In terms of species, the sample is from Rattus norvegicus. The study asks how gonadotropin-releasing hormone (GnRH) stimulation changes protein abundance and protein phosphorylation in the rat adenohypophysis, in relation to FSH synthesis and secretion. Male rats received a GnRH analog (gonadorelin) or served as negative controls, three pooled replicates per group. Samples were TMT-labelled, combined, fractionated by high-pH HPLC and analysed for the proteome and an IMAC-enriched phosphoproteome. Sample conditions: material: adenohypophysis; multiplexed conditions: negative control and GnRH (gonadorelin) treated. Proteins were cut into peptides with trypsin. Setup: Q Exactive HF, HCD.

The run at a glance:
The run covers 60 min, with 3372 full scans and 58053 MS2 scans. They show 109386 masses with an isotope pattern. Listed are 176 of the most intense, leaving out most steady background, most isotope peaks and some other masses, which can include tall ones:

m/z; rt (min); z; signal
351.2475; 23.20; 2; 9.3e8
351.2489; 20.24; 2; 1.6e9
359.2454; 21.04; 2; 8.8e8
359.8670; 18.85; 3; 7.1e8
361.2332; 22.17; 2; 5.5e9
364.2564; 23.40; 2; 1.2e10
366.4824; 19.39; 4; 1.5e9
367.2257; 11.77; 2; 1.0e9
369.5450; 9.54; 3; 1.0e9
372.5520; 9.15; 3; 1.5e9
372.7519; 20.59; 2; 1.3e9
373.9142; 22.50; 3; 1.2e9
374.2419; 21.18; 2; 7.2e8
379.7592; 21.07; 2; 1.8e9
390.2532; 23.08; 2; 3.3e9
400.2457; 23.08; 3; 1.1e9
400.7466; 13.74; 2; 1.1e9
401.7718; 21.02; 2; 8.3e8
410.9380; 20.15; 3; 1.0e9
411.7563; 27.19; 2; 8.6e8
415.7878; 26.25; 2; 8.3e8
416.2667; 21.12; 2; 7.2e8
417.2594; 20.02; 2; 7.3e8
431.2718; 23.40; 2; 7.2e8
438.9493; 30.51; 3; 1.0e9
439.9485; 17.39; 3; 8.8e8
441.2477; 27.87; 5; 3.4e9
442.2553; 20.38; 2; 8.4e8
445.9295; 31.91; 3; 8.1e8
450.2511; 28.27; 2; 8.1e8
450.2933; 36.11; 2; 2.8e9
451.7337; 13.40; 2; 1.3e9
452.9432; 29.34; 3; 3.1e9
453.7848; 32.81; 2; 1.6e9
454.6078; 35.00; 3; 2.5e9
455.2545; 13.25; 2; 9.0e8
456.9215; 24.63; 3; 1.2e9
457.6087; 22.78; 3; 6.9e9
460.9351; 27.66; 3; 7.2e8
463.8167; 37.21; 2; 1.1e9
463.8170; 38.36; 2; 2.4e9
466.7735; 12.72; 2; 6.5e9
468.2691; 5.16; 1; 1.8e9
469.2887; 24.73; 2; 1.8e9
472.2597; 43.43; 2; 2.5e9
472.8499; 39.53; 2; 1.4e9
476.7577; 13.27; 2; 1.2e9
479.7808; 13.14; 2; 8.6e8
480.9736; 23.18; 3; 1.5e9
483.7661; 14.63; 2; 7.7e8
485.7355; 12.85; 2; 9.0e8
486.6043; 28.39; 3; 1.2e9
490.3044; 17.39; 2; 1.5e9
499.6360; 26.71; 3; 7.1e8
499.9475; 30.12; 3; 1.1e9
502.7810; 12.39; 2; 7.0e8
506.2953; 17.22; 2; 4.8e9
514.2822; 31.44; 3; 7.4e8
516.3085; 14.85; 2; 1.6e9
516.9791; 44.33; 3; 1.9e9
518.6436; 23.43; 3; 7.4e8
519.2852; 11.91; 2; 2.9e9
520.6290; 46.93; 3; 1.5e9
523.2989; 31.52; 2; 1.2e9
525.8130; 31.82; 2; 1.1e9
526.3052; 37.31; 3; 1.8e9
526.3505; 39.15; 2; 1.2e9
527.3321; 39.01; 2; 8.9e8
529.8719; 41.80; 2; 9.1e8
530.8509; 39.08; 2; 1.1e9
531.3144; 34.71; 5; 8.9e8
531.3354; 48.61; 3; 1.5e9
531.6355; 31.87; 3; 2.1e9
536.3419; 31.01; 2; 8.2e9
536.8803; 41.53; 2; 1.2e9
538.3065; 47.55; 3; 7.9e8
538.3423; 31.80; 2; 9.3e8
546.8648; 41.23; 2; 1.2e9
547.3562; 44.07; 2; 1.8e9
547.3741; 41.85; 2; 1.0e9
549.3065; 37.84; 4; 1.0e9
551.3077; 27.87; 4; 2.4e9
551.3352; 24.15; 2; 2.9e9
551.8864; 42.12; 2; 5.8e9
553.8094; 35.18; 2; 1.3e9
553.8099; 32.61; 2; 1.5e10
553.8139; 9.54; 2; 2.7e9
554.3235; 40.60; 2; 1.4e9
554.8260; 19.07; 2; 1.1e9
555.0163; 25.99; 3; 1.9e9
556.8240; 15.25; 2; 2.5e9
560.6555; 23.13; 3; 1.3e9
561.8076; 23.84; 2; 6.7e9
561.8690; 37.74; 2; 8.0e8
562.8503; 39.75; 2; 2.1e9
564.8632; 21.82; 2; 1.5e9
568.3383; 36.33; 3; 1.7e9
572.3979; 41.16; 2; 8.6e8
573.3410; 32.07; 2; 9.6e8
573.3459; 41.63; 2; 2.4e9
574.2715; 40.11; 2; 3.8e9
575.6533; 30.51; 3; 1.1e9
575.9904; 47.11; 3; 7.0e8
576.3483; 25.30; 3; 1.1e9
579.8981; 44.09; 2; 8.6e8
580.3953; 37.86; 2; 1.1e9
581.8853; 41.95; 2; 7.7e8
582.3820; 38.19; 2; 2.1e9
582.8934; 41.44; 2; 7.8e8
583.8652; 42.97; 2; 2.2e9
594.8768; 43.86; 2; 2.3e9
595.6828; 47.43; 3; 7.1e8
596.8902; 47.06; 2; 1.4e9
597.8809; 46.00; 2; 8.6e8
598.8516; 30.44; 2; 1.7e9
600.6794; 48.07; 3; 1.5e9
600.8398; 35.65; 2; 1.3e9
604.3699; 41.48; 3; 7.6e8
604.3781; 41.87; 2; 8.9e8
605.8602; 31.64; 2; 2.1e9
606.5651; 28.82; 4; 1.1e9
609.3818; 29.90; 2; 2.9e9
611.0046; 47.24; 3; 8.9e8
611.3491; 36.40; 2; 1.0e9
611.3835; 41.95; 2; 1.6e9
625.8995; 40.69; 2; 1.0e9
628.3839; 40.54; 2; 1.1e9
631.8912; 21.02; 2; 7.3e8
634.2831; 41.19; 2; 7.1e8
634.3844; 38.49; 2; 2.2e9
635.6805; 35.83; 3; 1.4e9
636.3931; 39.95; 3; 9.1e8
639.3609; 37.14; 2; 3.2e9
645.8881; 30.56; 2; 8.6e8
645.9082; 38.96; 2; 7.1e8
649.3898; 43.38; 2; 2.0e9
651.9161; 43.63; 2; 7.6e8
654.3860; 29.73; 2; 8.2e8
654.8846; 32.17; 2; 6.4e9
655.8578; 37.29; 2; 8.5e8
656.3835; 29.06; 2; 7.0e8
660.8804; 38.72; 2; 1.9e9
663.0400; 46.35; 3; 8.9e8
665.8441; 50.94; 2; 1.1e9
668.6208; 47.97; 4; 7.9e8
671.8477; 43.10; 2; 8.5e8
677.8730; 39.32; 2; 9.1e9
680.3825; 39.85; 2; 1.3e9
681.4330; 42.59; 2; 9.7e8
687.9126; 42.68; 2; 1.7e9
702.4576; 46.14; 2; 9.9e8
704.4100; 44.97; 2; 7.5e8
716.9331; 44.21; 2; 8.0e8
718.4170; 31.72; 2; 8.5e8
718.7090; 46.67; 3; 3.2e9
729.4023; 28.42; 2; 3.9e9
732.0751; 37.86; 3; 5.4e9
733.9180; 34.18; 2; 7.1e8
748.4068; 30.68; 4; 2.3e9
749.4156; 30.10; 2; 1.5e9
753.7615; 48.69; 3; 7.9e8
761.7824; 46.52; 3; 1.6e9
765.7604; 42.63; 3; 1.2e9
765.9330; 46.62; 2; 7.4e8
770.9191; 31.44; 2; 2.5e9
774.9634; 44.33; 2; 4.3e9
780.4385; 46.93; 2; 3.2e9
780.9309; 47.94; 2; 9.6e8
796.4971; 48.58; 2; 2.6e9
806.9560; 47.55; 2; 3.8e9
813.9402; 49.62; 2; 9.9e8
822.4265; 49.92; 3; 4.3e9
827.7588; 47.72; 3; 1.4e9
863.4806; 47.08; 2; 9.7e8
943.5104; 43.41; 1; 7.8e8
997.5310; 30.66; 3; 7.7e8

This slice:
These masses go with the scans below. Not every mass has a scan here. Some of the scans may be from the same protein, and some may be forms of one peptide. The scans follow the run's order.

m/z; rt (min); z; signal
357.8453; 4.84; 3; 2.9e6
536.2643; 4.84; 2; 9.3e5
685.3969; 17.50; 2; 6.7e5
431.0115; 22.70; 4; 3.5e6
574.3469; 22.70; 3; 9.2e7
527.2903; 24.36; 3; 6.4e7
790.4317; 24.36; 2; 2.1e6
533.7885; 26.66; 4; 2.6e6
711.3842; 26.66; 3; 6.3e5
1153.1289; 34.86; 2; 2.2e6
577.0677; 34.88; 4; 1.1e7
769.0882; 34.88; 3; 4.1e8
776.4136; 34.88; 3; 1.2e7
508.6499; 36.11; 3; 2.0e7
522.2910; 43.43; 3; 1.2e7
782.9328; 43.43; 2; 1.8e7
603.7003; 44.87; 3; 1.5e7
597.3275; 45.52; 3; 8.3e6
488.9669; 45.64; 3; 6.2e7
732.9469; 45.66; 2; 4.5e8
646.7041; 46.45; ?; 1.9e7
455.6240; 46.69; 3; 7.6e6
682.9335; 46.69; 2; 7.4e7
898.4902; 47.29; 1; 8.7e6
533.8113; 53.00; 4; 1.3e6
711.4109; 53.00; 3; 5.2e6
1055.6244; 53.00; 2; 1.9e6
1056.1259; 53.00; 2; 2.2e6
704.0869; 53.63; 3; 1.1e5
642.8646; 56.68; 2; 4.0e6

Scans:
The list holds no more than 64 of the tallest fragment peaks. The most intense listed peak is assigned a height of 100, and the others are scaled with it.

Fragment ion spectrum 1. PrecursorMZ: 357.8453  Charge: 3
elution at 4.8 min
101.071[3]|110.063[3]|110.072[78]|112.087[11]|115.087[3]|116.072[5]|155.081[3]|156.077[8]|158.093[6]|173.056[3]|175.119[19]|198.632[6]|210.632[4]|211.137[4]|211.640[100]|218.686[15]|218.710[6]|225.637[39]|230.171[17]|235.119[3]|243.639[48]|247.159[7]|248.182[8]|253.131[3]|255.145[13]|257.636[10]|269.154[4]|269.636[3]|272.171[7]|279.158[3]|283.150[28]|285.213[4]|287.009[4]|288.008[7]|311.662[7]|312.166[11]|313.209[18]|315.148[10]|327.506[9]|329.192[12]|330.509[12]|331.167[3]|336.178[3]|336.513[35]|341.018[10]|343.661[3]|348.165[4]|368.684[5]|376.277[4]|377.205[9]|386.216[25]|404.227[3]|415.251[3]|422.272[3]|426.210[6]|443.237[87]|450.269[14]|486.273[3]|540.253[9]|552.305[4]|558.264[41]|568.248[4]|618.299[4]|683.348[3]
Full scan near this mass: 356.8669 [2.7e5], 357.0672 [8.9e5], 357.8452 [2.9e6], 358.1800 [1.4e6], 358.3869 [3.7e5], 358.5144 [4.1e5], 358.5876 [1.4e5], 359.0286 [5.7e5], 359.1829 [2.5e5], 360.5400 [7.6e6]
Top candidate: [TMT6plex]-M[Oxidation]HDGGGPR [0.99]
Source protein: Deoxyguanosine kinase (Dguok, D3ZDE4)
Peak identities: 175.12 y1; 272.17 y2; 329.19 y3; 386.22 y4; 443.24 y5; 558.26 y6; 348.17 y7^2+; 377.21 b1; 257.64 b2^2+; 315.15 b3^2+; 343.66 b4^2+; 158.09 y1-NH3; 255.15 y2-NH3; 312.17 y3-NH3; 426.21 y5-NH3; 540.25 y6-H2O; 450.27 b2-CH4SO; 486.27 a2; 336.51 prec-CH4SO^3+; 155.08 int(GP); 173.06 int(DG); 110.07 immonium H; 112.09 immonium R-NH3; 230.17 intact tag

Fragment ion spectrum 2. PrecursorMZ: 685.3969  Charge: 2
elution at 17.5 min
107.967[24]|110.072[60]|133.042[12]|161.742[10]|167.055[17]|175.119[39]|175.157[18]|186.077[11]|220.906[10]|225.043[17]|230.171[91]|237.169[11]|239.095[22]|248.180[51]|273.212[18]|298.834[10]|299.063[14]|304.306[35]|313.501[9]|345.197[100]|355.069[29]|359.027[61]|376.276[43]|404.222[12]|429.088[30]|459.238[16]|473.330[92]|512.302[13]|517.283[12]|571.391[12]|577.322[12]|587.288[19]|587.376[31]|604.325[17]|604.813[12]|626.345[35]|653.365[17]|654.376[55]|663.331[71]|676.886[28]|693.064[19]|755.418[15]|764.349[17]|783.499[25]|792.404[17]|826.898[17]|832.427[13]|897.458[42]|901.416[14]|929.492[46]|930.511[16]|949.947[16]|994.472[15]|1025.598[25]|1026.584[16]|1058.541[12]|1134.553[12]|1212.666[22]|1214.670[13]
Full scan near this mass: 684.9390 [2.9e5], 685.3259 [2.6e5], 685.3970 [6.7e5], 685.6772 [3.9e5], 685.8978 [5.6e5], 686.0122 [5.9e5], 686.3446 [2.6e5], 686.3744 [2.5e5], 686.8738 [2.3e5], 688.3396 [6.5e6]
Top candidate: [TMT6plex]-N[Deamidated]NQPVNPK[TMT6plex] [0.98]
Source protein: GPI inositol-deacylase (Pgap1, Q765A7)
Peak identities: 376.28 y1; 473.33 y2; 587.38 y3; 783.50 y5; 1025.60 y7; 345.20 b1; 459.24 b2; 587.29 b3; 897.46 b6; 676.89 prec-NH3^2+; 230.17 intact tag

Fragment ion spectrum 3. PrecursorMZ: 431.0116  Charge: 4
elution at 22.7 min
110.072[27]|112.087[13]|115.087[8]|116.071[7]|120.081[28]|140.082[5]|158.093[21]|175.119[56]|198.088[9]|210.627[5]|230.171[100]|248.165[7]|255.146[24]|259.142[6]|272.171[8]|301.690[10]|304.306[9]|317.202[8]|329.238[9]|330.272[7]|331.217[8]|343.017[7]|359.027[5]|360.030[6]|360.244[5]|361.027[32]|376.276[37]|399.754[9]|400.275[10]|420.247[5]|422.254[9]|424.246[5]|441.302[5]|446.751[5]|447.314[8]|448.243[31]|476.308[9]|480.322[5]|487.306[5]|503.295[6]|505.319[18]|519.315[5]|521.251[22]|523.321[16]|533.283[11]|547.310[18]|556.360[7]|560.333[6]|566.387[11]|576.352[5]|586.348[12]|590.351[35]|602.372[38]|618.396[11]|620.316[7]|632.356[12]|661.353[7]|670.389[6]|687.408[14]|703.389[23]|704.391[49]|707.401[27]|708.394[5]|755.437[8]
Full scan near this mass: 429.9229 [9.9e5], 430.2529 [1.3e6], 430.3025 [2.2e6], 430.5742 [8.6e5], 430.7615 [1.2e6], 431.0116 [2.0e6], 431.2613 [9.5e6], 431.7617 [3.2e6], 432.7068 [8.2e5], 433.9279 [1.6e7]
Top candidate: [TMT6plex]-SMVNTK[TMT6plex]PEK[TMT6plex] [0.99]
Source protein: Hsp90 co-chaperone Cdc37 (Cdc37, Q63692)
Peak identities: 376.28 y1; 505.32 y2; 602.37 y3; 301.69 y3^2+; 480.32 y4^2+; 317.20 b1; 448.24 b2; 547.31 b3; 661.35 b4; 560.33 b6^2+; 487.31 y2-H2O; 420.25 a2; 519.32 a3; 230.17 intact tag
Probable co-eluting peptide: [TMT6plex]-HGVFVGSAMR, 3+, precursor 430.57. Ions: 175.12 y1; 521.25 y5; 523.32 b3; 620.32 y6; 670.39 b4

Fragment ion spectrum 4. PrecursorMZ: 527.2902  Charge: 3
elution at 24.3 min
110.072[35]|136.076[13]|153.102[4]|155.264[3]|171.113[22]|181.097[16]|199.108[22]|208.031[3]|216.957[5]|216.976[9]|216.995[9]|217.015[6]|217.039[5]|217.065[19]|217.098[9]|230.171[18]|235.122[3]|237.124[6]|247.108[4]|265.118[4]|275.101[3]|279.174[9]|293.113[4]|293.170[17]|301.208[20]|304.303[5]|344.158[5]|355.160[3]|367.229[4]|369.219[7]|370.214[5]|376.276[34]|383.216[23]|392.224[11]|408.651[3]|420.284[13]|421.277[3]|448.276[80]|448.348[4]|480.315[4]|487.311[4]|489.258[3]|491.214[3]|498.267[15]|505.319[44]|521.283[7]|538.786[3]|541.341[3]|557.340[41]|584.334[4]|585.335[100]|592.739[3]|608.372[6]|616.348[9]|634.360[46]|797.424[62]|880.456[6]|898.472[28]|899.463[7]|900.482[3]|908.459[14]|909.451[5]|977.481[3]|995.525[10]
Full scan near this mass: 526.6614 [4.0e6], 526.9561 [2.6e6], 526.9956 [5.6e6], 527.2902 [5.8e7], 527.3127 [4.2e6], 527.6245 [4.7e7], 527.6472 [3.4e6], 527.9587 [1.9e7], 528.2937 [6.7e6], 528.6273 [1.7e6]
Top candidate: [TMT6plex]-AFHPTYEEK[TMT6plex] [0.99]
Source protein: Golgi resident protein GCP60 (Acbd3, Q7TNY6)
Peak identities: 376.28 y1; 505.32 y2; 634.36 y3; 797.42 y4; 898.47 y5; 995.53 y6; 498.27 y6^2+; 301.21 b1; 448.28 b2; 585.34 b3; 293.17 b3^2+; 392.22 b5^2+; 487.31 y2-H2O; 616.35 y3-H2O; 880.46 y5-H2O; 489.26 y6-H2O^2+; 383.22 b5-H2O^2+; 420.28 a2; 557.34 a3; 521.28 prec-H2O^3+; 171.11 int(PT-CO); 181.10 int(PT-H2O); 199.11 int(PT); 237.12 int(TY-CO); 247.11 int(TY-H2O); 265.12 int(TY); 275.10 int(YE-H2O); 293.11 int(YE); 491.21 int(PTYE); 110.07 immonium H; 136.08 immonium Y; 230.17 intact tag

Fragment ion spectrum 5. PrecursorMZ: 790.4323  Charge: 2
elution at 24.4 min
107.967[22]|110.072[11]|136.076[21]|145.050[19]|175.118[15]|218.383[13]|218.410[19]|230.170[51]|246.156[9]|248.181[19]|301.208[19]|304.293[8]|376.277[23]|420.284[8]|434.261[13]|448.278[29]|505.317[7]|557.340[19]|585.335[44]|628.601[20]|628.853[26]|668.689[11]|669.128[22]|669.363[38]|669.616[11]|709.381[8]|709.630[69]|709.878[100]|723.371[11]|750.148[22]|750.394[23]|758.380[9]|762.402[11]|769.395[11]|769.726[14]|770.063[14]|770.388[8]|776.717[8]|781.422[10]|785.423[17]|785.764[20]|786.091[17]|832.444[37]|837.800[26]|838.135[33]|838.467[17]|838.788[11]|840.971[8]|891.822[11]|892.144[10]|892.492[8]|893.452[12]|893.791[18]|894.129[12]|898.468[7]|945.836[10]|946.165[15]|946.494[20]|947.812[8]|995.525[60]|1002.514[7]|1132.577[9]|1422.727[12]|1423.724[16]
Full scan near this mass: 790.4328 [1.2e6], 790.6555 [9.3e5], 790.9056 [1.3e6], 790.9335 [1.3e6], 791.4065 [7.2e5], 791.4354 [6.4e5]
Same neutral mass as scan 4, at another charge and at about the same time. Shared peaks include scan 4's b1, b2, b3, y1, y2, y5 and y6.
Top candidate: [TMT6plex]-AFHPTYEEK[TMT6plex] [0.99]
Source protein: Golgi resident protein GCP60 (Acbd3, Q7TNY6)
Peak identities: 376.28 y1; 505.32 y2; 898.47 y5; 995.53 y6; 1132.58 y7; 301.21 b1; 448.28 b2; 585.34 b3; 946.49 b6; 420.28 a2; 557.34 a3; 781.42 prec-H2O^2+; 110.07 immonium H; 136.08 immonium Y; 230.17 intact tag

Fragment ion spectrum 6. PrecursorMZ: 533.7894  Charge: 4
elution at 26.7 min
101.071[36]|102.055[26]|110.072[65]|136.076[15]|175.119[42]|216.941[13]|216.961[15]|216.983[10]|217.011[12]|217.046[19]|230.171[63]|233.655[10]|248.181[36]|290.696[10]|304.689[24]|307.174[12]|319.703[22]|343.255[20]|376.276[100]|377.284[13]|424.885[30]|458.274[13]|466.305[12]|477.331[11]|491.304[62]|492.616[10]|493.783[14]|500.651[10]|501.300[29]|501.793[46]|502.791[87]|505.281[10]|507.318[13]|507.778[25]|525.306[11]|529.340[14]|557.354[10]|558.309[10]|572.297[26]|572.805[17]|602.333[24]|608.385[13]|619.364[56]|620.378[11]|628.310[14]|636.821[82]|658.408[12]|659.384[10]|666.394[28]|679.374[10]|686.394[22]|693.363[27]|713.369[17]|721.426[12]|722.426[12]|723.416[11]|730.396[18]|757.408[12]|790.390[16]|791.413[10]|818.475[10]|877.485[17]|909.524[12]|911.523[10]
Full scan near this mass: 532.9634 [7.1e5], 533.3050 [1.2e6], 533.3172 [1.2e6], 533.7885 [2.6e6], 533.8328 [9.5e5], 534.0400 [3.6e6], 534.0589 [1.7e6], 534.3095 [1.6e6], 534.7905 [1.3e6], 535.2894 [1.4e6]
Top candidate: [TMT6plex]-LWHPNHEELQQDK[TMT6plex] [0.99]
Source protein: Transcriptional adapter 1 (Tada1, Q5BJQ7)
Peak identities: 376.28 y1; 491.30 y2; 619.36 y3; 343.26 b1; 529.34 b2; 666.39 b3; 877.49 b5; 507.78 b6^2+; 572.30 b7^2+; 636.82 b8^2+; 424.89 b8^3+; 693.36 b9^2+; 602.33 y3-NH3; 730.40 y4-NH3; 628.31 b8-NH3^2+; 101.07 immonium Q; 102.06 immonium E; 110.07 immonium H; 230.17 intact tag

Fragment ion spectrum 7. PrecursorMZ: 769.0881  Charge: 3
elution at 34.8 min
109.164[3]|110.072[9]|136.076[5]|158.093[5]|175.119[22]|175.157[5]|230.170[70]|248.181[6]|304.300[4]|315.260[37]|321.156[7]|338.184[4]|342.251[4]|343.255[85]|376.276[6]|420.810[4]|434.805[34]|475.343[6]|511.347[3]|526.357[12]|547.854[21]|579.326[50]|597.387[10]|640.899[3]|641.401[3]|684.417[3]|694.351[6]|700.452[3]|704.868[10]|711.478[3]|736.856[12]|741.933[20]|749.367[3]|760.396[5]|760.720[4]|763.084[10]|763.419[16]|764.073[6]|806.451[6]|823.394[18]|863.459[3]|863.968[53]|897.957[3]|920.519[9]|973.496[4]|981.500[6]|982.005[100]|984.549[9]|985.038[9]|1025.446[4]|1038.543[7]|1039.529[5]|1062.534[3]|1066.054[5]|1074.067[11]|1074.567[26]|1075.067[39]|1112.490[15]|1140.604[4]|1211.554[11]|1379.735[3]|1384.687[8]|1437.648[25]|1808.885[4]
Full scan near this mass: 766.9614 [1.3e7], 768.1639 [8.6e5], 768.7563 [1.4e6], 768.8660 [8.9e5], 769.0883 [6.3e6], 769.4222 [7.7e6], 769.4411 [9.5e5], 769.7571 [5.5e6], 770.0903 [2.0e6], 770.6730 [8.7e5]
Top candidate: [TMT6plex]-LPAK[TMT6plex]PEVSSDEDIQYR [0.99]
Source protein: Trifunctional enzyme subunit alpha, mitochondrial (Hadha, Q64428)
Peak identities: 175.12 y1; 338.18 y2; 579.33 y4; 694.35 y5; 823.39 y6; 1025.45 y8; 1112.49 y9; 1211.55 y10; 1437.65 y12; 897.96 y13^2+; 982.01 y15^2+; 343.26 b1; 511.35 b3; 434.81 b4^2+; 547.85 b6^2+; 597.39 b7^2+; 640.90 b8^2+; 684.42 b9^2+; 741.93 b10^2+; 806.45 b11^2+; 863.97 b12^2+; 920.52 b13^2+; 984.55 b14^2+; 158.09 y1-NH3; 321.16 y2-NH3; 973.50 y15-NH3^2+; 315.26 a1; 763.08 prec-H2O^3+; 763.42 prec-NH3^3+; 526.36 int(PAK[TMT6plex]); 136.08 immonium Y; 230.17 intact tag; 641.40 b8^2+ isotope

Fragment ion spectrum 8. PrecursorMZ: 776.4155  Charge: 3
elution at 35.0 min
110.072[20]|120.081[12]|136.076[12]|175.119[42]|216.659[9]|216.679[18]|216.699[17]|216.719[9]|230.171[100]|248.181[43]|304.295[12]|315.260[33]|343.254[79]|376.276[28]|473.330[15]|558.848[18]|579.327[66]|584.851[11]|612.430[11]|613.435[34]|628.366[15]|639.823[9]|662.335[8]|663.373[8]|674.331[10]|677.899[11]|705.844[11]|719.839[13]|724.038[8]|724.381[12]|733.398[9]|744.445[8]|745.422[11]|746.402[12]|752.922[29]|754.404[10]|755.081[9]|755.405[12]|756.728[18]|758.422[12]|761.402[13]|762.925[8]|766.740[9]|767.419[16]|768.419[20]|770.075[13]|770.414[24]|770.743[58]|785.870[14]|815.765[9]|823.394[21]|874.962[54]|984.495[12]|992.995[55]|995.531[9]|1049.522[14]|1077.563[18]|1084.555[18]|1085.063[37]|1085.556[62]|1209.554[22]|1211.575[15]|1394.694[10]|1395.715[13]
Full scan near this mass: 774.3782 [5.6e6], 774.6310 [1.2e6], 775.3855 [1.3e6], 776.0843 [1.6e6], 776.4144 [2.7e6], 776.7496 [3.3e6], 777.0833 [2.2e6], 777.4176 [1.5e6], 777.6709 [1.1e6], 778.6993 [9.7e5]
Top candidate: [TMT6plex]-LPAK[TMT6plex]PEVSSDEDIQYR with a sodium ion in place of a proton (+21.982 Da) (unlocalised) [0.40] / none of these [0.60]
Source protein: Trifunctional enzyme subunit alpha, mitochondrial (Hadha, Q64428), if the peptide is right
Peak identities: 175.12 y1; 579.33 y4; 823.39 y6; 993.00 y15^2+; 662.34 y15^3+; 343.25 b1; 558.85 b6^2+; 752.92 b10^2+; 874.96 b12^2+; 995.53 b14^2+; 984.50 y15-NH3^2+; 315.26 a1; 770.41 prec-H2O^3+; 770.74 prec-NH3^3+; 136.08 immonium Y; 230.17 intact tag

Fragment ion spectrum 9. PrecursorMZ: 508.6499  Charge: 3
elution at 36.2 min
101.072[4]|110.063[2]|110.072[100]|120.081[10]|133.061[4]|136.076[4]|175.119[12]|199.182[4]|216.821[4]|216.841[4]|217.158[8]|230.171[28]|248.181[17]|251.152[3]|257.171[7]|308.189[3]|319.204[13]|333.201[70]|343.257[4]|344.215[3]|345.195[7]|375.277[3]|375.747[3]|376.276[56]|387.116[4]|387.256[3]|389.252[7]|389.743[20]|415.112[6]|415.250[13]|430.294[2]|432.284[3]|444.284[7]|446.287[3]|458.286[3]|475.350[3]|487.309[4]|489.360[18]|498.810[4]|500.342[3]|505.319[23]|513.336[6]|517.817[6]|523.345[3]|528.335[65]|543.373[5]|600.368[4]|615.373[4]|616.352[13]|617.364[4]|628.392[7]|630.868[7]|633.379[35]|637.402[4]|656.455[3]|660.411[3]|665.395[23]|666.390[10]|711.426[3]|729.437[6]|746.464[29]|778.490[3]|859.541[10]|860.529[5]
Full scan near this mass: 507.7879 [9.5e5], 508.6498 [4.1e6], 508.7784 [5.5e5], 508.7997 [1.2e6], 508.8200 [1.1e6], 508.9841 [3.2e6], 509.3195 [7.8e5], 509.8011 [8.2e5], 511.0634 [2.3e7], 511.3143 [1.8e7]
Top candidate: [TMT6plex]-NALHLLQEK[TMT6plex] [0.99]
Source protein: CST complex subunit STN1 (Stn1, Q6AYD2)
Peak identities: 376.28 y1; 505.32 y2; 633.38 y3; 746.46 y4; 859.54 y5; 498.81 y6^2+; 344.22 b1; 415.25 b2; 528.34 b3; 665.40 b4; 333.20 b4^2+; 389.74 b5^2+; 446.29 b6^2+; 487.31 y2-H2O; 615.37 y3-H2O; 616.35 y3-NH3; 308.19 y3-H2O^2+; 729.44 y4-NH3; 387.26 a2; 500.34 a3; 637.40 a4; 251.15 int(LH); 101.07 immonium Q; 110.07 immonium H; 230.17 intact tag

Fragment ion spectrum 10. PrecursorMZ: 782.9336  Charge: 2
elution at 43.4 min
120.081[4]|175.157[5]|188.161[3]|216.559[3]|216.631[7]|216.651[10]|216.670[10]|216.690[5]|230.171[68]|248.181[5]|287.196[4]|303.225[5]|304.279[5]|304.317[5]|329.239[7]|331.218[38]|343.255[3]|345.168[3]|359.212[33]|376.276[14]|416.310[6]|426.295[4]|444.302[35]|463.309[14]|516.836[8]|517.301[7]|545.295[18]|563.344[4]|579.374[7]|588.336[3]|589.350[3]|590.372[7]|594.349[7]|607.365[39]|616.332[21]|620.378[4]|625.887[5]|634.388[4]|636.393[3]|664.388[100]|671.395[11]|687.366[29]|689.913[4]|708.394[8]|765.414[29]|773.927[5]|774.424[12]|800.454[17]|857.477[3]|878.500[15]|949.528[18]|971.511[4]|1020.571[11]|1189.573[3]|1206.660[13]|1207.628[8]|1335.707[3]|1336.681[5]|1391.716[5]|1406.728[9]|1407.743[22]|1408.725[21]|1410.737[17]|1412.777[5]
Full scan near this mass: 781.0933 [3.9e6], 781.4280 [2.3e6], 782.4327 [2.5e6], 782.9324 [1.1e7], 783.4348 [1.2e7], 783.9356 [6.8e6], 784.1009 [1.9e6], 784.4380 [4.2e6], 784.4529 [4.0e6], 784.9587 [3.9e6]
Top candidate: [TMT6plex]-EWAALGNMSK[TMT6plex] [0.99]
Source protein: Golgi resident protein GCP60 (Acbd3, Q7TNY6)
Peak identities: 376.28 y1; 463.31 y2; 594.35 y3; 708.39 y4; 765.41 y5; 878.50 y6; 949.53 y7; 1020.57 y8; 1206.66 y9; 359.21 b1; 545.30 b2; 616.33 b3; 687.37 b4; 800.45 b5; 857.48 b6; 971.51 b7; 331.22 a1; 517.30 a2; 588.34 a3; 773.93 prec-H2O^2+; 774.42 prec-NH3^2+; 230.17 intact tag

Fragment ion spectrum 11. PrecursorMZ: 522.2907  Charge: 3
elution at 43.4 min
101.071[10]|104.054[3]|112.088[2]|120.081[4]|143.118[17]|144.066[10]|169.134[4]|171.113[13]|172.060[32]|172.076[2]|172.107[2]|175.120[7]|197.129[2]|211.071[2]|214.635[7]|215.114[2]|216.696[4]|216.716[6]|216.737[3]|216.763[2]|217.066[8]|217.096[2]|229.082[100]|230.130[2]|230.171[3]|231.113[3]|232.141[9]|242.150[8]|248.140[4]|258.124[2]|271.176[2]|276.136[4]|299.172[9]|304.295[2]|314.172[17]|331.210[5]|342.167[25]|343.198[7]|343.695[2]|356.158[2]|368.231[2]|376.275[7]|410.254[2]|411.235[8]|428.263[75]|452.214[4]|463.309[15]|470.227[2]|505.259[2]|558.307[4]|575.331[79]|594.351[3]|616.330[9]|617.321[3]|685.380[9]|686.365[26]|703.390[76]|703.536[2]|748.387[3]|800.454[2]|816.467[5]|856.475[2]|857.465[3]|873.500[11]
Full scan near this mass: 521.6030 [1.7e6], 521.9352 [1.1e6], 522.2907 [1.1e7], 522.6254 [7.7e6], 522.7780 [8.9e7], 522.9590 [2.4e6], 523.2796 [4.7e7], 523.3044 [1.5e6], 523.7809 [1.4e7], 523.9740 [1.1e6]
The same neutral mass as scan 10, at another charge and at about the same time. Shared peaks include scan 10's b3, b5, b6, y1, y2 and y3.
Top candidate: [TMT6plex]-EWAALGNMSK[TMT6plex] [0.90]
Source protein: Golgi resident protein GCP60 (Acbd3, Q7TNY6)
Peak identities: 376.28 y1; 463.31 y2; 594.35 y3; 616.33 b3; 800.45 b5; 857.47 b6; 748.39 y5-NH3; 104.05 immonium M; 230.17 intact tag

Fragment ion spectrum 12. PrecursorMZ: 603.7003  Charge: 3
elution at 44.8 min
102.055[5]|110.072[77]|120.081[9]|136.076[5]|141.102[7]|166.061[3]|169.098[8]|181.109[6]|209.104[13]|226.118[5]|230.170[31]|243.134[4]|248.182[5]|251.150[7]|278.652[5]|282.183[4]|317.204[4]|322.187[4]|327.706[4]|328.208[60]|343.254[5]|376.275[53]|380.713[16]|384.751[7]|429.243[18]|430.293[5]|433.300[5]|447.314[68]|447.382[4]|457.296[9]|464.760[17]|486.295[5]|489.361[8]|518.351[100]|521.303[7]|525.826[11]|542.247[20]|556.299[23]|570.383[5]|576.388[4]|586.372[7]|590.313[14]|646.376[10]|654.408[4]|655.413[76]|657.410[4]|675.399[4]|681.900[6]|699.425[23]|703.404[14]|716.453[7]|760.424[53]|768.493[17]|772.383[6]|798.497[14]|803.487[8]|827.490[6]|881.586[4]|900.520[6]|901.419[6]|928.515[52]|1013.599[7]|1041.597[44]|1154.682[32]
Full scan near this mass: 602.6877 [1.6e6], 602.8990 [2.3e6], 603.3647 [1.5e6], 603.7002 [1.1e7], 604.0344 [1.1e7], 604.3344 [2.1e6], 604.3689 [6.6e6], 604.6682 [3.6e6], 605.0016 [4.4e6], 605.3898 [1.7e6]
Top candidate: [TMT6plex]-SLC[Carbamidomethyl]LGPALIHAAK[TMT6plex] [0.99]
Source protein: Succinate dehydrogenase cytochrome b560 subunit, mitochondrial (Sdhc, F7FI92)
Peak identities: 376.28 y1; 447.31 y2; 518.35 y3; 655.41 y4; 328.21 y4^2+; 768.49 y5; 384.75 y5^2+; 881.59 y6; 317.20 b1; 430.29 b2; 590.31 b3; 703.40 b4; 760.42 b5; 928.52 b7; 1041.60 b8; 1154.68 b9; 646.38 b10^2+; 681.90 b11^2+; 900.52 a7; 1013.60 a8; 141.10 int(PA-CO); 169.10 int(PA); 181.11 int(HA-CO); 209.10 int(HA); 226.12 int(GPA); 251.15 int(IH); 282.18 int(PAL); 110.07 immonium H; 230.17 intact tag
Probable co-eluting peptide: [TMT6plex]-QVIEVLETDPHFR, 3+, precursor 604.67. Ions: 322.19 y2; 457.30 b2; 556.30 y4; 570.38 b3; 699.43 b4; 798.50 b5; 901.42 y7

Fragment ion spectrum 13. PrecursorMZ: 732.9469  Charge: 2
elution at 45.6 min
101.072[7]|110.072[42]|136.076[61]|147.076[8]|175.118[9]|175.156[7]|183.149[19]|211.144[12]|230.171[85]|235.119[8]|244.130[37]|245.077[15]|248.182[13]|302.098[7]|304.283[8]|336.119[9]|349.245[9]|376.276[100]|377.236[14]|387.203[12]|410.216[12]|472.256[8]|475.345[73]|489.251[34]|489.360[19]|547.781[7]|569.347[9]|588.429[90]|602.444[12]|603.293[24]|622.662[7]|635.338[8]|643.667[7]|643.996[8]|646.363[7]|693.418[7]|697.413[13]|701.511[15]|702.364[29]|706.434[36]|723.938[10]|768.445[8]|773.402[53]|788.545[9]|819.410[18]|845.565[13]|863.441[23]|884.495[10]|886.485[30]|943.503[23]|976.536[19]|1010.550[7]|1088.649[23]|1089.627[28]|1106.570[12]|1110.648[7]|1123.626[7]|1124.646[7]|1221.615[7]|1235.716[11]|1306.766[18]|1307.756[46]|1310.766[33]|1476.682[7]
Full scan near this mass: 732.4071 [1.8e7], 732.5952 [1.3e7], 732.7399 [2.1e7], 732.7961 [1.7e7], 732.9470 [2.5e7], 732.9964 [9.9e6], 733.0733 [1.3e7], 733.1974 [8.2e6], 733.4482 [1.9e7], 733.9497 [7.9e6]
Top candidate: [TMT6plex]-FGGGSVELLK[TMT6plex] [0.99]
Source protein: Trifunctional enzyme subunit alpha, mitochondrial (Hadha, Q64428)
Peak identities: 376.28 y1; 489.36 y2; 602.44 y3; 1088.65 y9; 377.24 b1; 635.34 b5; 863.44 b7; 976.54 b8; 1089.63 b9; 349.25 a1; 723.94 prec-H2O^2+; 230.17 intact tag

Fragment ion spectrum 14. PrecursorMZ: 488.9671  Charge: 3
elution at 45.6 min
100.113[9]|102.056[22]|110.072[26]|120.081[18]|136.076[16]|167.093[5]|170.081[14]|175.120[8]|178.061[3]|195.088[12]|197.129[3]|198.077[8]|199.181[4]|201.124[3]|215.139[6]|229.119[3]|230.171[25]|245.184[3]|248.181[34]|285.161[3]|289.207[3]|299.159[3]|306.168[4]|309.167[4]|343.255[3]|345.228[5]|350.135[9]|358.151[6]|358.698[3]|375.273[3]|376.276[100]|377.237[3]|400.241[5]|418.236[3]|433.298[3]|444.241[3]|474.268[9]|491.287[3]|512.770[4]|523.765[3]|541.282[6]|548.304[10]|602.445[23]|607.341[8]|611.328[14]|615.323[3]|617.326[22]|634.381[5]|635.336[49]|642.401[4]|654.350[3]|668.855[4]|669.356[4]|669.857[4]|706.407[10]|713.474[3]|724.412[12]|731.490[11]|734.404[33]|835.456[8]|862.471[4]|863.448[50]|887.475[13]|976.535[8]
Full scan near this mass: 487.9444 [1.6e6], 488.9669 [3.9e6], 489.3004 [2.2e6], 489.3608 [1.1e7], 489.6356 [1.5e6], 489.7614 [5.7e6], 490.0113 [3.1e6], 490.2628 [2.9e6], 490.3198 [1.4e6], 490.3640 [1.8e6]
Same neutral mass as scan 13, in a different charge state and at about the same time. Shared peaks include scan 13's b1, b5, b7, b8, y1 and y3.
Top candidate: [TMT6plex]-FGGGSVELLK[TMT6plex] [0.99]
Source protein: Trifunctional enzyme subunit alpha, mitochondrial (Hadha, Q64428)
Peak identities: 376.28 y1; 245.18 y2^2+; 602.45 y3; 731.49 y4; 377.24 b1; 491.29 b3; 548.30 b4; 635.34 b5; 734.40 b6; 863.45 b7; 976.54 b8; 713.47 y4-H2O; 617.33 b5-H2O; 607.34 a5; 706.41 a6; 835.46 a7; 201.12 int(VE-CO); 229.12 int(VE); 102.06 immonium E; 120.08 immonium F; 230.17 intact tag

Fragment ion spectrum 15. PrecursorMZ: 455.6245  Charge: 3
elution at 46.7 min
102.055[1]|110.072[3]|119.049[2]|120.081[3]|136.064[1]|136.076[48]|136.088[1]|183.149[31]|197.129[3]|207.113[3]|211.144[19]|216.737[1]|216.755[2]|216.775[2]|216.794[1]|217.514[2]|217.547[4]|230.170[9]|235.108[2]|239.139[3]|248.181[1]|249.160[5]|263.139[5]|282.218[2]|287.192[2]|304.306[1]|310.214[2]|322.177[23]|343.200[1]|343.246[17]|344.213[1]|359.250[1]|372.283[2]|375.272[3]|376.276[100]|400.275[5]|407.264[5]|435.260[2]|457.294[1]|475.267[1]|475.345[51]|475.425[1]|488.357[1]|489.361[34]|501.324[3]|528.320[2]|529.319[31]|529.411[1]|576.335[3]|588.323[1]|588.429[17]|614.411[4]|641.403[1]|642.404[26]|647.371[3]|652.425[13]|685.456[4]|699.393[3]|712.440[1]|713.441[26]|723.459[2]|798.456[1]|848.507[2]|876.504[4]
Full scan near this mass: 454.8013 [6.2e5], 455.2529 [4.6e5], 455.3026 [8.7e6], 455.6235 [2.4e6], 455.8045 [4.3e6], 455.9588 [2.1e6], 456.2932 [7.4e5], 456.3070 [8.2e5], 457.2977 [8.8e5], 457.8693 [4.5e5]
Top candidate: [TMT6plex]-GIELAYLK[TMT6plex] [0.98]
Source protein: Deoxyguanosine kinase (Dguok, D3ZDE4)
Peak identities: 376.28 y1; 489.36 y2; 652.43 y3; 723.46 y4; 287.19 b1; 400.28 b2; 529.32 b3; 642.40 b4; 713.44 b5; 876.50 b6; 359.25 y1-NH3; 372.28 a2; 501.32 a3; 614.41 a4; 848.51 a6; 207.11 int(AY-CO); 235.11 int(AY); 102.06 immonium E; 136.08 immonium Y; 230.17 intact tag

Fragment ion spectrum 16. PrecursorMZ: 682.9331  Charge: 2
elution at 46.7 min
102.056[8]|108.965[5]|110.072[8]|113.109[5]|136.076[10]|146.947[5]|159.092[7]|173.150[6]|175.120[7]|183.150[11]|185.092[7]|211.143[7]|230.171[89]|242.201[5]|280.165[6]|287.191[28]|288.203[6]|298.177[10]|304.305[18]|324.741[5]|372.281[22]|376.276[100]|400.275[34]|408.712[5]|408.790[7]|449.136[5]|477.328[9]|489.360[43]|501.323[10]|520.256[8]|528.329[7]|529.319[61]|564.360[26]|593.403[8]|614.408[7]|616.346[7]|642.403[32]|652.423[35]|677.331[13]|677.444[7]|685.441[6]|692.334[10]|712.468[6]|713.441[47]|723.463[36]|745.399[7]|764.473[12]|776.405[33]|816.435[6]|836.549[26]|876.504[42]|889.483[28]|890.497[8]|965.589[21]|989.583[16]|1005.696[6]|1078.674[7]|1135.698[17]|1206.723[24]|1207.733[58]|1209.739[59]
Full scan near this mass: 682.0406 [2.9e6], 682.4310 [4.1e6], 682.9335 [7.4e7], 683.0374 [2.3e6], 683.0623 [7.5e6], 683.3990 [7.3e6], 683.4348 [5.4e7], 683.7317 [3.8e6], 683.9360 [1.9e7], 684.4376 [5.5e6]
Same neutral mass as scan 15, in a different charge state and at about the same time. Shared peaks include that scan's b3, b4, b5, b6, y1, y2, y3 and y4.
Top candidate: [TMT6plex]-GIELAYLK[TMT6plex] [0.99]
Source protein: Deoxyguanosine kinase (Dguok, D3ZDE4)
Peak identities: 376.28 y1; 489.36 y2; 652.42 y3; 723.46 y4; 836.55 y5; 965.59 y6; 1078.67 y7; 287.19 b1; 400.28 b2; 529.32 b3; 642.40 b4; 713.44 b5; 876.50 b6; 989.58 b7; 372.28 a2; 501.32 a3; 614.41 a4; 685.44 a5; 102.06 immonium E; 136.08 immonium Y; 230.17 intact tag

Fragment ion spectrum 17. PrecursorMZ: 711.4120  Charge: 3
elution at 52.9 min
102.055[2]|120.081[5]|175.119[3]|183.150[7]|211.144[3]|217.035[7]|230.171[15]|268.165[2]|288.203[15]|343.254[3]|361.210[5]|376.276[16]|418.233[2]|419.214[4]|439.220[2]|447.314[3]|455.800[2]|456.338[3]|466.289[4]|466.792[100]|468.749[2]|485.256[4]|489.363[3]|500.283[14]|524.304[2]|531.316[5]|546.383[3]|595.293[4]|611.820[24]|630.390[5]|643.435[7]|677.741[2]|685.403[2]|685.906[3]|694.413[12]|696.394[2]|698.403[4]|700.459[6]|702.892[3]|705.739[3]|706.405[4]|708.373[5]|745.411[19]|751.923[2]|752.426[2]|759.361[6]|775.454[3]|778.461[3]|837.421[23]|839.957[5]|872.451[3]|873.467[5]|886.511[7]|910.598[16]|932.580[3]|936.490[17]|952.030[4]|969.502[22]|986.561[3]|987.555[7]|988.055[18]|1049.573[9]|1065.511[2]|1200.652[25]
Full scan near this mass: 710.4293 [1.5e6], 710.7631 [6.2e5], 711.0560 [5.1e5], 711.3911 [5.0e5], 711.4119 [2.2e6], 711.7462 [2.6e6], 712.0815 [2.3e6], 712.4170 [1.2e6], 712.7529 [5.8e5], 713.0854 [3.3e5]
Top candidate: [TMT6plex]-MGLVDQLVDPLGPGIK[TMT6plex], carrying a sodium ion in place of a proton (+21.982 Da) at an undetermined site [0.90]
Source protein: Trifunctional enzyme subunit alpha, mitochondrial (Hadha, Q64428)
Peak identities: 376.28 y1; 489.36 y2; 546.38 y3; 643.44 y4; 700.46 y5; 910.60 y7; 455.80 y7^2+; 524.30 y8^2+; 694.41 y11^2+; 751.92 y12^2+; 886.51 y15^2+; 361.21 b1; 418.23 b2; 531.32 b3; 630.39 b4; 745.41 b5; 873.47 b6; 986.56 b7; 685.40 y11-H2O^2+; 685.91 y11-NH3^2+; 705.74 prec-NH3^3+; 268.17 int(PLG); 230.17 intact tag; 752.43 y12^2+ isotope

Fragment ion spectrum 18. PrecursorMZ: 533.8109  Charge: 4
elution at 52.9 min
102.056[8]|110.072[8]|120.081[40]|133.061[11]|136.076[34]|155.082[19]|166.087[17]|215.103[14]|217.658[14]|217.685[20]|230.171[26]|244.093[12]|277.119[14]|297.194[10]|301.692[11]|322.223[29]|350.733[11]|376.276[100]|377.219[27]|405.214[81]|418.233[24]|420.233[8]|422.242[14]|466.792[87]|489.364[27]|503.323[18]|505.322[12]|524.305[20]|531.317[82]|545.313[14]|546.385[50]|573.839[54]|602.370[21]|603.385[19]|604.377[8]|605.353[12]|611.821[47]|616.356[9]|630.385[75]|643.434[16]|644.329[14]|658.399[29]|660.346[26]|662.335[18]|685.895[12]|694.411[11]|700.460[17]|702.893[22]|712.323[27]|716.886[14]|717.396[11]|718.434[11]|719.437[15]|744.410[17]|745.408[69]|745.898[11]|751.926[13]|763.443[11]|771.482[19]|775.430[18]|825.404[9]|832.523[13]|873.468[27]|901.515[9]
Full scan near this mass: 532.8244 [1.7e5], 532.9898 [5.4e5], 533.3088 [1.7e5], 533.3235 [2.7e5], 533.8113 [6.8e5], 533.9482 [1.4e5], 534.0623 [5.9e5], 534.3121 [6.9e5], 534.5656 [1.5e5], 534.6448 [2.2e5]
The same neutral mass as scan 17, at another charge and at about the same time. Shared peaks include that scan's y1, y2, y3, y4, y5, y8^2+, y11^2+ and y12^2+.
Top candidate: [TMT6plex]-MGLVDQLVDPLGPGIK[TMT6plex] + a sodium ion in place of a proton (+21.982 Da) (site open) [0.90]
Source protein: Trifunctional enzyme subunit alpha, mitochondrial (Hadha, Q64428)
Peak identities: 376.28 y1; 489.36 y2; 546.39 y3; 643.43 y4; 322.22 y4^2+; 700.46 y5; 350.73 y5^2+; 524.31 y8^2+; 573.84 y9^2+; 694.41 y11^2+; 751.93 y12^2+; 418.23 b2; 531.32 b3; 630.39 b4; 745.41 b5; 873.47 b6; 685.90 y11-NH3^2+; 503.32 a3; 155.08 int(GP); 215.10 int(VD); 244.09 int(DQ); 422.24 int(PLGPG); 230.17 intact tag

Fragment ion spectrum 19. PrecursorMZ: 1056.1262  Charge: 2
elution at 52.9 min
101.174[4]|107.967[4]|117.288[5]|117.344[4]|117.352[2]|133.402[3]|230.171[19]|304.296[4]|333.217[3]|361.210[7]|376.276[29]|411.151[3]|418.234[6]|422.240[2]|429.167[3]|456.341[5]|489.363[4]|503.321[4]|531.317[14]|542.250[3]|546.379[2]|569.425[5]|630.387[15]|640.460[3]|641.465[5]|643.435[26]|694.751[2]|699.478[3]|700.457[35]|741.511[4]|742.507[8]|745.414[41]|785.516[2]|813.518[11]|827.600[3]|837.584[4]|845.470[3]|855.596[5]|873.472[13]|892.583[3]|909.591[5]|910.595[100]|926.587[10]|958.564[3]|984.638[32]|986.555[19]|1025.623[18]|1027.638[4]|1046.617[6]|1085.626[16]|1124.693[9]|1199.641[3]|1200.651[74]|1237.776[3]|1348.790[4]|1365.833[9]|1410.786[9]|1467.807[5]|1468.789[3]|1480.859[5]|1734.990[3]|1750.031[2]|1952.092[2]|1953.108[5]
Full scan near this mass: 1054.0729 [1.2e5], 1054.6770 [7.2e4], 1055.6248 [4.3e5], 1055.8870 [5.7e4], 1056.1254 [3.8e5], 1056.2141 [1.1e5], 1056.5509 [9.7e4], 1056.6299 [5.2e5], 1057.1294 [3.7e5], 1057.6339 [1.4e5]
Top candidate: [TMT6plex]-MGLVDQLVDPLGPGIK[TMT6plex] picked at isotope +1 [0.99]
Source protein: Trifunctional enzyme subunit alpha, mitochondrial (Hadha, Q64428)
Peak identities: 376.28 y1; 489.36 y2; 546.38 y3; 643.44 y4; 700.46 y5; 910.60 y7; 1025.62 y8; 1124.69 y9; 1237.78 y10; 1365.83 y11; 1480.86 y12; 1750.03 y15; 361.21 b1; 418.23 b2; 531.32 b3; 630.39 b4; 745.41 b5; 873.47 b6; 986.56 b7; 1085.63 b8; 1200.65 b9; 1410.79 b11; 1467.81 b12; 333.22 a1; 503.32 a3; 958.56 a7; 1046.62 prec-H2O^2+; 422.24 int(PLGPG); 230.17 intact tag

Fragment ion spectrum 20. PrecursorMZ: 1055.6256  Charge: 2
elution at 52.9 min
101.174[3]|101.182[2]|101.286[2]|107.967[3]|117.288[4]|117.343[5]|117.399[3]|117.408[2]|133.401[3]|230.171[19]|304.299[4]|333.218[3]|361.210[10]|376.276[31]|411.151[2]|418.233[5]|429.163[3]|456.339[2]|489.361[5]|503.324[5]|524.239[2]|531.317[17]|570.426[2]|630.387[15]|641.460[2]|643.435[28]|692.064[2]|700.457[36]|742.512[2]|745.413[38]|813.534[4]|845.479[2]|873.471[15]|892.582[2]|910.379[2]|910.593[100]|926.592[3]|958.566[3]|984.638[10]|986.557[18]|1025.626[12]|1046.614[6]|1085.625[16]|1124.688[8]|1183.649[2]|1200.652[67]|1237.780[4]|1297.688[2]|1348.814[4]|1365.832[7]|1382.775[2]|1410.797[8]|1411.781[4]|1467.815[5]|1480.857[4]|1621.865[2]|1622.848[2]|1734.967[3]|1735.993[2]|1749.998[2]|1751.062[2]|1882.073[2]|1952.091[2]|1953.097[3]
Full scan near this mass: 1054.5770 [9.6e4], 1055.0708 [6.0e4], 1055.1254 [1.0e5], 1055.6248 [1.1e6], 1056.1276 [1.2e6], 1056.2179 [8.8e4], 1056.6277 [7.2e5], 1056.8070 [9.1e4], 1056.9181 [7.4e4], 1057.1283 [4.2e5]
Against scan 17, this peptide measures about 21.98 Da lighter. The peaks in common include that scan's b5, b6, b7, y1, y2, y4, y5 and y7.
Top candidate: [TMT6plex]-MGLVDQLVDPLGPGIK[TMT6plex] [0.99]
Source protein: Trifunctional enzyme subunit alpha, mitochondrial (Hadha, Q64428)
Peak identities: 376.28 y1; 489.36 y2; 643.44 y4; 700.46 y5; 813.53 y6; 910.59 y7; 1025.63 y8; 1124.69 y9; 1237.78 y10; 1365.83 y11; 1480.86 y12; 361.21 b1; 418.23 b2; 531.32 b3; 630.39 b4; 745.41 b5; 873.47 b6; 986.56 b7; 1085.63 b8; 1200.65 b9; 1410.80 b11; 1467.82 b12; 1734.97 b15; 1348.81 y11-NH3; 333.22 a1; 503.32 a3; 845.48 a6; 958.57 a7; 1046.61 prec-H2O^2+; 230.17 intact tag

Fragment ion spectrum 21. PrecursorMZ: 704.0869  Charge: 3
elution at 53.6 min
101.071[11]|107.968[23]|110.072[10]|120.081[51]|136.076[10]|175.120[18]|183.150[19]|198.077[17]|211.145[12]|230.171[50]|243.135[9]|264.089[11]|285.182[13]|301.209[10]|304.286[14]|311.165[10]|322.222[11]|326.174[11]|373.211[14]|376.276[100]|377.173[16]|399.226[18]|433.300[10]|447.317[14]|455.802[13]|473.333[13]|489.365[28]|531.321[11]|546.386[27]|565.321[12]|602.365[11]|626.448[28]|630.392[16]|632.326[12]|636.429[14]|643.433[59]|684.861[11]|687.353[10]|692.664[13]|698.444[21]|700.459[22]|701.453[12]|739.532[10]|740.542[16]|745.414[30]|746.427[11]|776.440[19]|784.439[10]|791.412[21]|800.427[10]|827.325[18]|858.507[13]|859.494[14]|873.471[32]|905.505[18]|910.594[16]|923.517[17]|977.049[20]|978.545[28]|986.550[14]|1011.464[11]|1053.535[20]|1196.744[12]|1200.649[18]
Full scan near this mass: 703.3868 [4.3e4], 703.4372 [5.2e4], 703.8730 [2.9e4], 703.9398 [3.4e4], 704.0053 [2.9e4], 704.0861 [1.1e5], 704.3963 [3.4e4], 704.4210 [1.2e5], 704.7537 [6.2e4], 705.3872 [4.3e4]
Same neutral mass as scan 20, in a different charge state. Shared peaks include scan 20's b6, b7, b9, y1, y2, y4, y5 and y7.
Top candidate: [TMT6plex]-MGLVDQLVDPLGPGIK[TMT6plex] [0.99]
Source protein: Trifunctional enzyme subunit alpha, mitochondrial (Hadha, Q64428)
Peak identities: 376.28 y1; 489.37 y2; 546.39 y3; 643.43 y4; 322.22 y4^2+; 700.46 y5; 910.59 y7; 455.80 y7^2+; 531.32 b3; 630.39 b4; 745.41 b5; 873.47 b6; 986.55 b7; 1200.65 b9; 326.17 int(DPL); 101.07 immonium Q; 230.17 intact tag

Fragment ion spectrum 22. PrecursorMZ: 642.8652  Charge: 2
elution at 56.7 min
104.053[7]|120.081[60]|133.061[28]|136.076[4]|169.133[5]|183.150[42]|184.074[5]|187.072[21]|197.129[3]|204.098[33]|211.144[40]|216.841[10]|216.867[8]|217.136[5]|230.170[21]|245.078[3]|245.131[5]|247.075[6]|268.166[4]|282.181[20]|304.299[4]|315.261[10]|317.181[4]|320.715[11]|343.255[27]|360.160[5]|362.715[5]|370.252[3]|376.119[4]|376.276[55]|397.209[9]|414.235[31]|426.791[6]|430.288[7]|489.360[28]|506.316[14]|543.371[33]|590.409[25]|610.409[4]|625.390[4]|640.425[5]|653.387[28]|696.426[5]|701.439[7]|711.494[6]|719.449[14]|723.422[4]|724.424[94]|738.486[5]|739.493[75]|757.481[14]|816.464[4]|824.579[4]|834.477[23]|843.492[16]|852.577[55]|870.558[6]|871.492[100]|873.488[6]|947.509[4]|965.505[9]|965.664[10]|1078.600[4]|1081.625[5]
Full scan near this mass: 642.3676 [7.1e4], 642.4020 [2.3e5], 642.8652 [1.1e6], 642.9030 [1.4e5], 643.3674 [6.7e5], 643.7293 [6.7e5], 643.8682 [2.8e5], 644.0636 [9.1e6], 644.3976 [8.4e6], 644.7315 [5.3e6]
Top candidate: [TMT6plex]-IYFAFPLAN [0.99]
Source protein: GPI inositol-deacylase (Pgap1, Q765A7)
Peak identities: 133.06 y1; 204.10 y2; 317.18 y3; 414.24 y4; 343.26 b1; 506.32 b2; 653.39 b3; 724.42 b4; 871.49 b5; 1081.63 b7; 187.07 y2-NH3; 397.21 y4-NH3; 315.26 a1; 625.39 a3; 696.43 a4; 843.49 a5; 183.15 int(PL-CO); 211.14 int(PL); 217.14 int(FP-CO); 245.13 int(FP); 282.18 int(PLA); 120.08 immonium F; 136.08 immonium Y; 230.17 intact tag

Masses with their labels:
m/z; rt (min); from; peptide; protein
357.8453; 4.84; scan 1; [TMT6plex]-M[Oxidation]HDGGGPR; Dguok
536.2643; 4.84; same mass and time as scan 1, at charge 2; [TMT6plex]-M[Oxidation]HDGGGPR; Dguok
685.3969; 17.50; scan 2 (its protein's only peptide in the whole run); [TMT6plex]-N[Deamidated]NQPVNPK[TMT6plex]; Pgap1 (rests on one peptide)
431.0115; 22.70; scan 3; [TMT6plex]-SMVNTK[TMT6plex]PEK[TMT6plex]; Cdc37
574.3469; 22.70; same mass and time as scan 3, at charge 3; [TMT6plex]-SMVNTK[TMT6plex]PEK[TMT6plex]; Cdc37
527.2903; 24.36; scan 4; [TMT6plex]-AFHPTYEEK[TMT6plex]; Acbd3
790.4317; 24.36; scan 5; [TMT6plex]-AFHPTYEEK[TMT6plex]; Acbd3
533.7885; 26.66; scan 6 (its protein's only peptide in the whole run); [TMT6plex]-LWHPNHEELQQDK[TMT6plex]; Tada1 (rests on one peptide)
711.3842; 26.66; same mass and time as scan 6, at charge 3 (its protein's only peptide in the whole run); [TMT6plex]-LWHPNHEELQQDK[TMT6plex]; Tada1 (rests on one peptide)
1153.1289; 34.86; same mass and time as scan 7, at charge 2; [TMT6plex]-LPAK[TMT6plex]PEVSSDEDIQYR; Hadha
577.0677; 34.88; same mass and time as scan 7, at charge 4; [TMT6plex]-LPAK[TMT6plex]PEVSSDEDIQYR; Hadha
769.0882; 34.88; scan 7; [TMT6plex]-LPAK[TMT6plex]PEVSSDEDIQYR; Hadha
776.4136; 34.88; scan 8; [TMT6plex]-LPAK[TMT6plex]PEVSSDEDIQYR + a sodium ion in place of a proton (+21.982 Da) (site open) (only a guess); Hadha, if the peptide is right
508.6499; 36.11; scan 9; [TMT6plex]-NALHLLQEK[TMT6plex]; Stn1
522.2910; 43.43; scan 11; [TMT6plex]-EWAALGNMSK[TMT6plex]; Acbd3
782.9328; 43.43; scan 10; [TMT6plex]-EWAALGNMSK[TMT6plex]; Acbd3
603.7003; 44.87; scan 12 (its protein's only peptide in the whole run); [TMT6plex]-SLC[Carbamidomethyl]LGPALIHAAK[TMT6plex]; Sdhc (rests on one peptide)
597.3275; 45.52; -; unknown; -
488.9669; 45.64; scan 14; [TMT6plex]-FGGGSVELLK[TMT6plex]; Hadha
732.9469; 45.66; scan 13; [TMT6plex]-FGGGSVELLK[TMT6plex]; Hadha
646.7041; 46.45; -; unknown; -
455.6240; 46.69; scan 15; [TMT6plex]-GIELAYLK[TMT6plex]; Dguok
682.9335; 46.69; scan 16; [TMT6plex]-GIELAYLK[TMT6plex]; Dguok
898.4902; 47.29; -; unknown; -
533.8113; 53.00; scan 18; [TMT6plex]-MGLVDQLVDPLGPGIK[TMT6plex] with a sodium ion in place of a proton (+21.982 Da); the site is not settled; Hadha
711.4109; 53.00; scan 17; [TMT6plex]-MGLVDQLVDPLGPGIK[TMT6plex] with a sodium ion in place of a proton (+21.982 Da) (unlocalised); Hadha
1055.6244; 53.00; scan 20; [TMT6plex]-MGLVDQLVDPLGPGIK[TMT6plex]; Hadha
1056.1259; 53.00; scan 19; [TMT6plex]-MGLVDQLVDPLGPGIK[TMT6plex] picked at isotope +1; Hadha
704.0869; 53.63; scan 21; [TMT6plex]-MGLVDQLVDPLGPGIK[TMT6plex]; Hadha
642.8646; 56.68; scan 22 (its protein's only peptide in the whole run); [TMT6plex]-IYFAFPLAN; Pgap1 (rests on one peptide)

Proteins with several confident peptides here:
- Scans 1, 15 and 16: 2 peptides of Deoxyguanosine kinase (Dguok, D3ZDE4). These scans cover residues 32-39 and 269-276 of its 334 residues.
- Scans 2 and 22: 2 peptides of GPI inositol-deacylase (Pgap1, Q765A7). These scans cover residues 368-376 and 775-782 of its 922 residues.
- Scans 4, 5, 10 and 11: 2 peptides of Golgi resident protein GCP60 (Acbd3, Q7TNY6). These scans cover residues 98-106 and 142-151 of its 526 residues.
- Scans 7, 13, 14, 17, 18, 19, 20 and 21: 3 peptides of Trifunctional enzyme subunit alpha, mitochondrial (Hadha, Q64428). These scans cover residues 215-230, 611-620 and 661-676 of its 763 residues. Scan 8 may belong here too.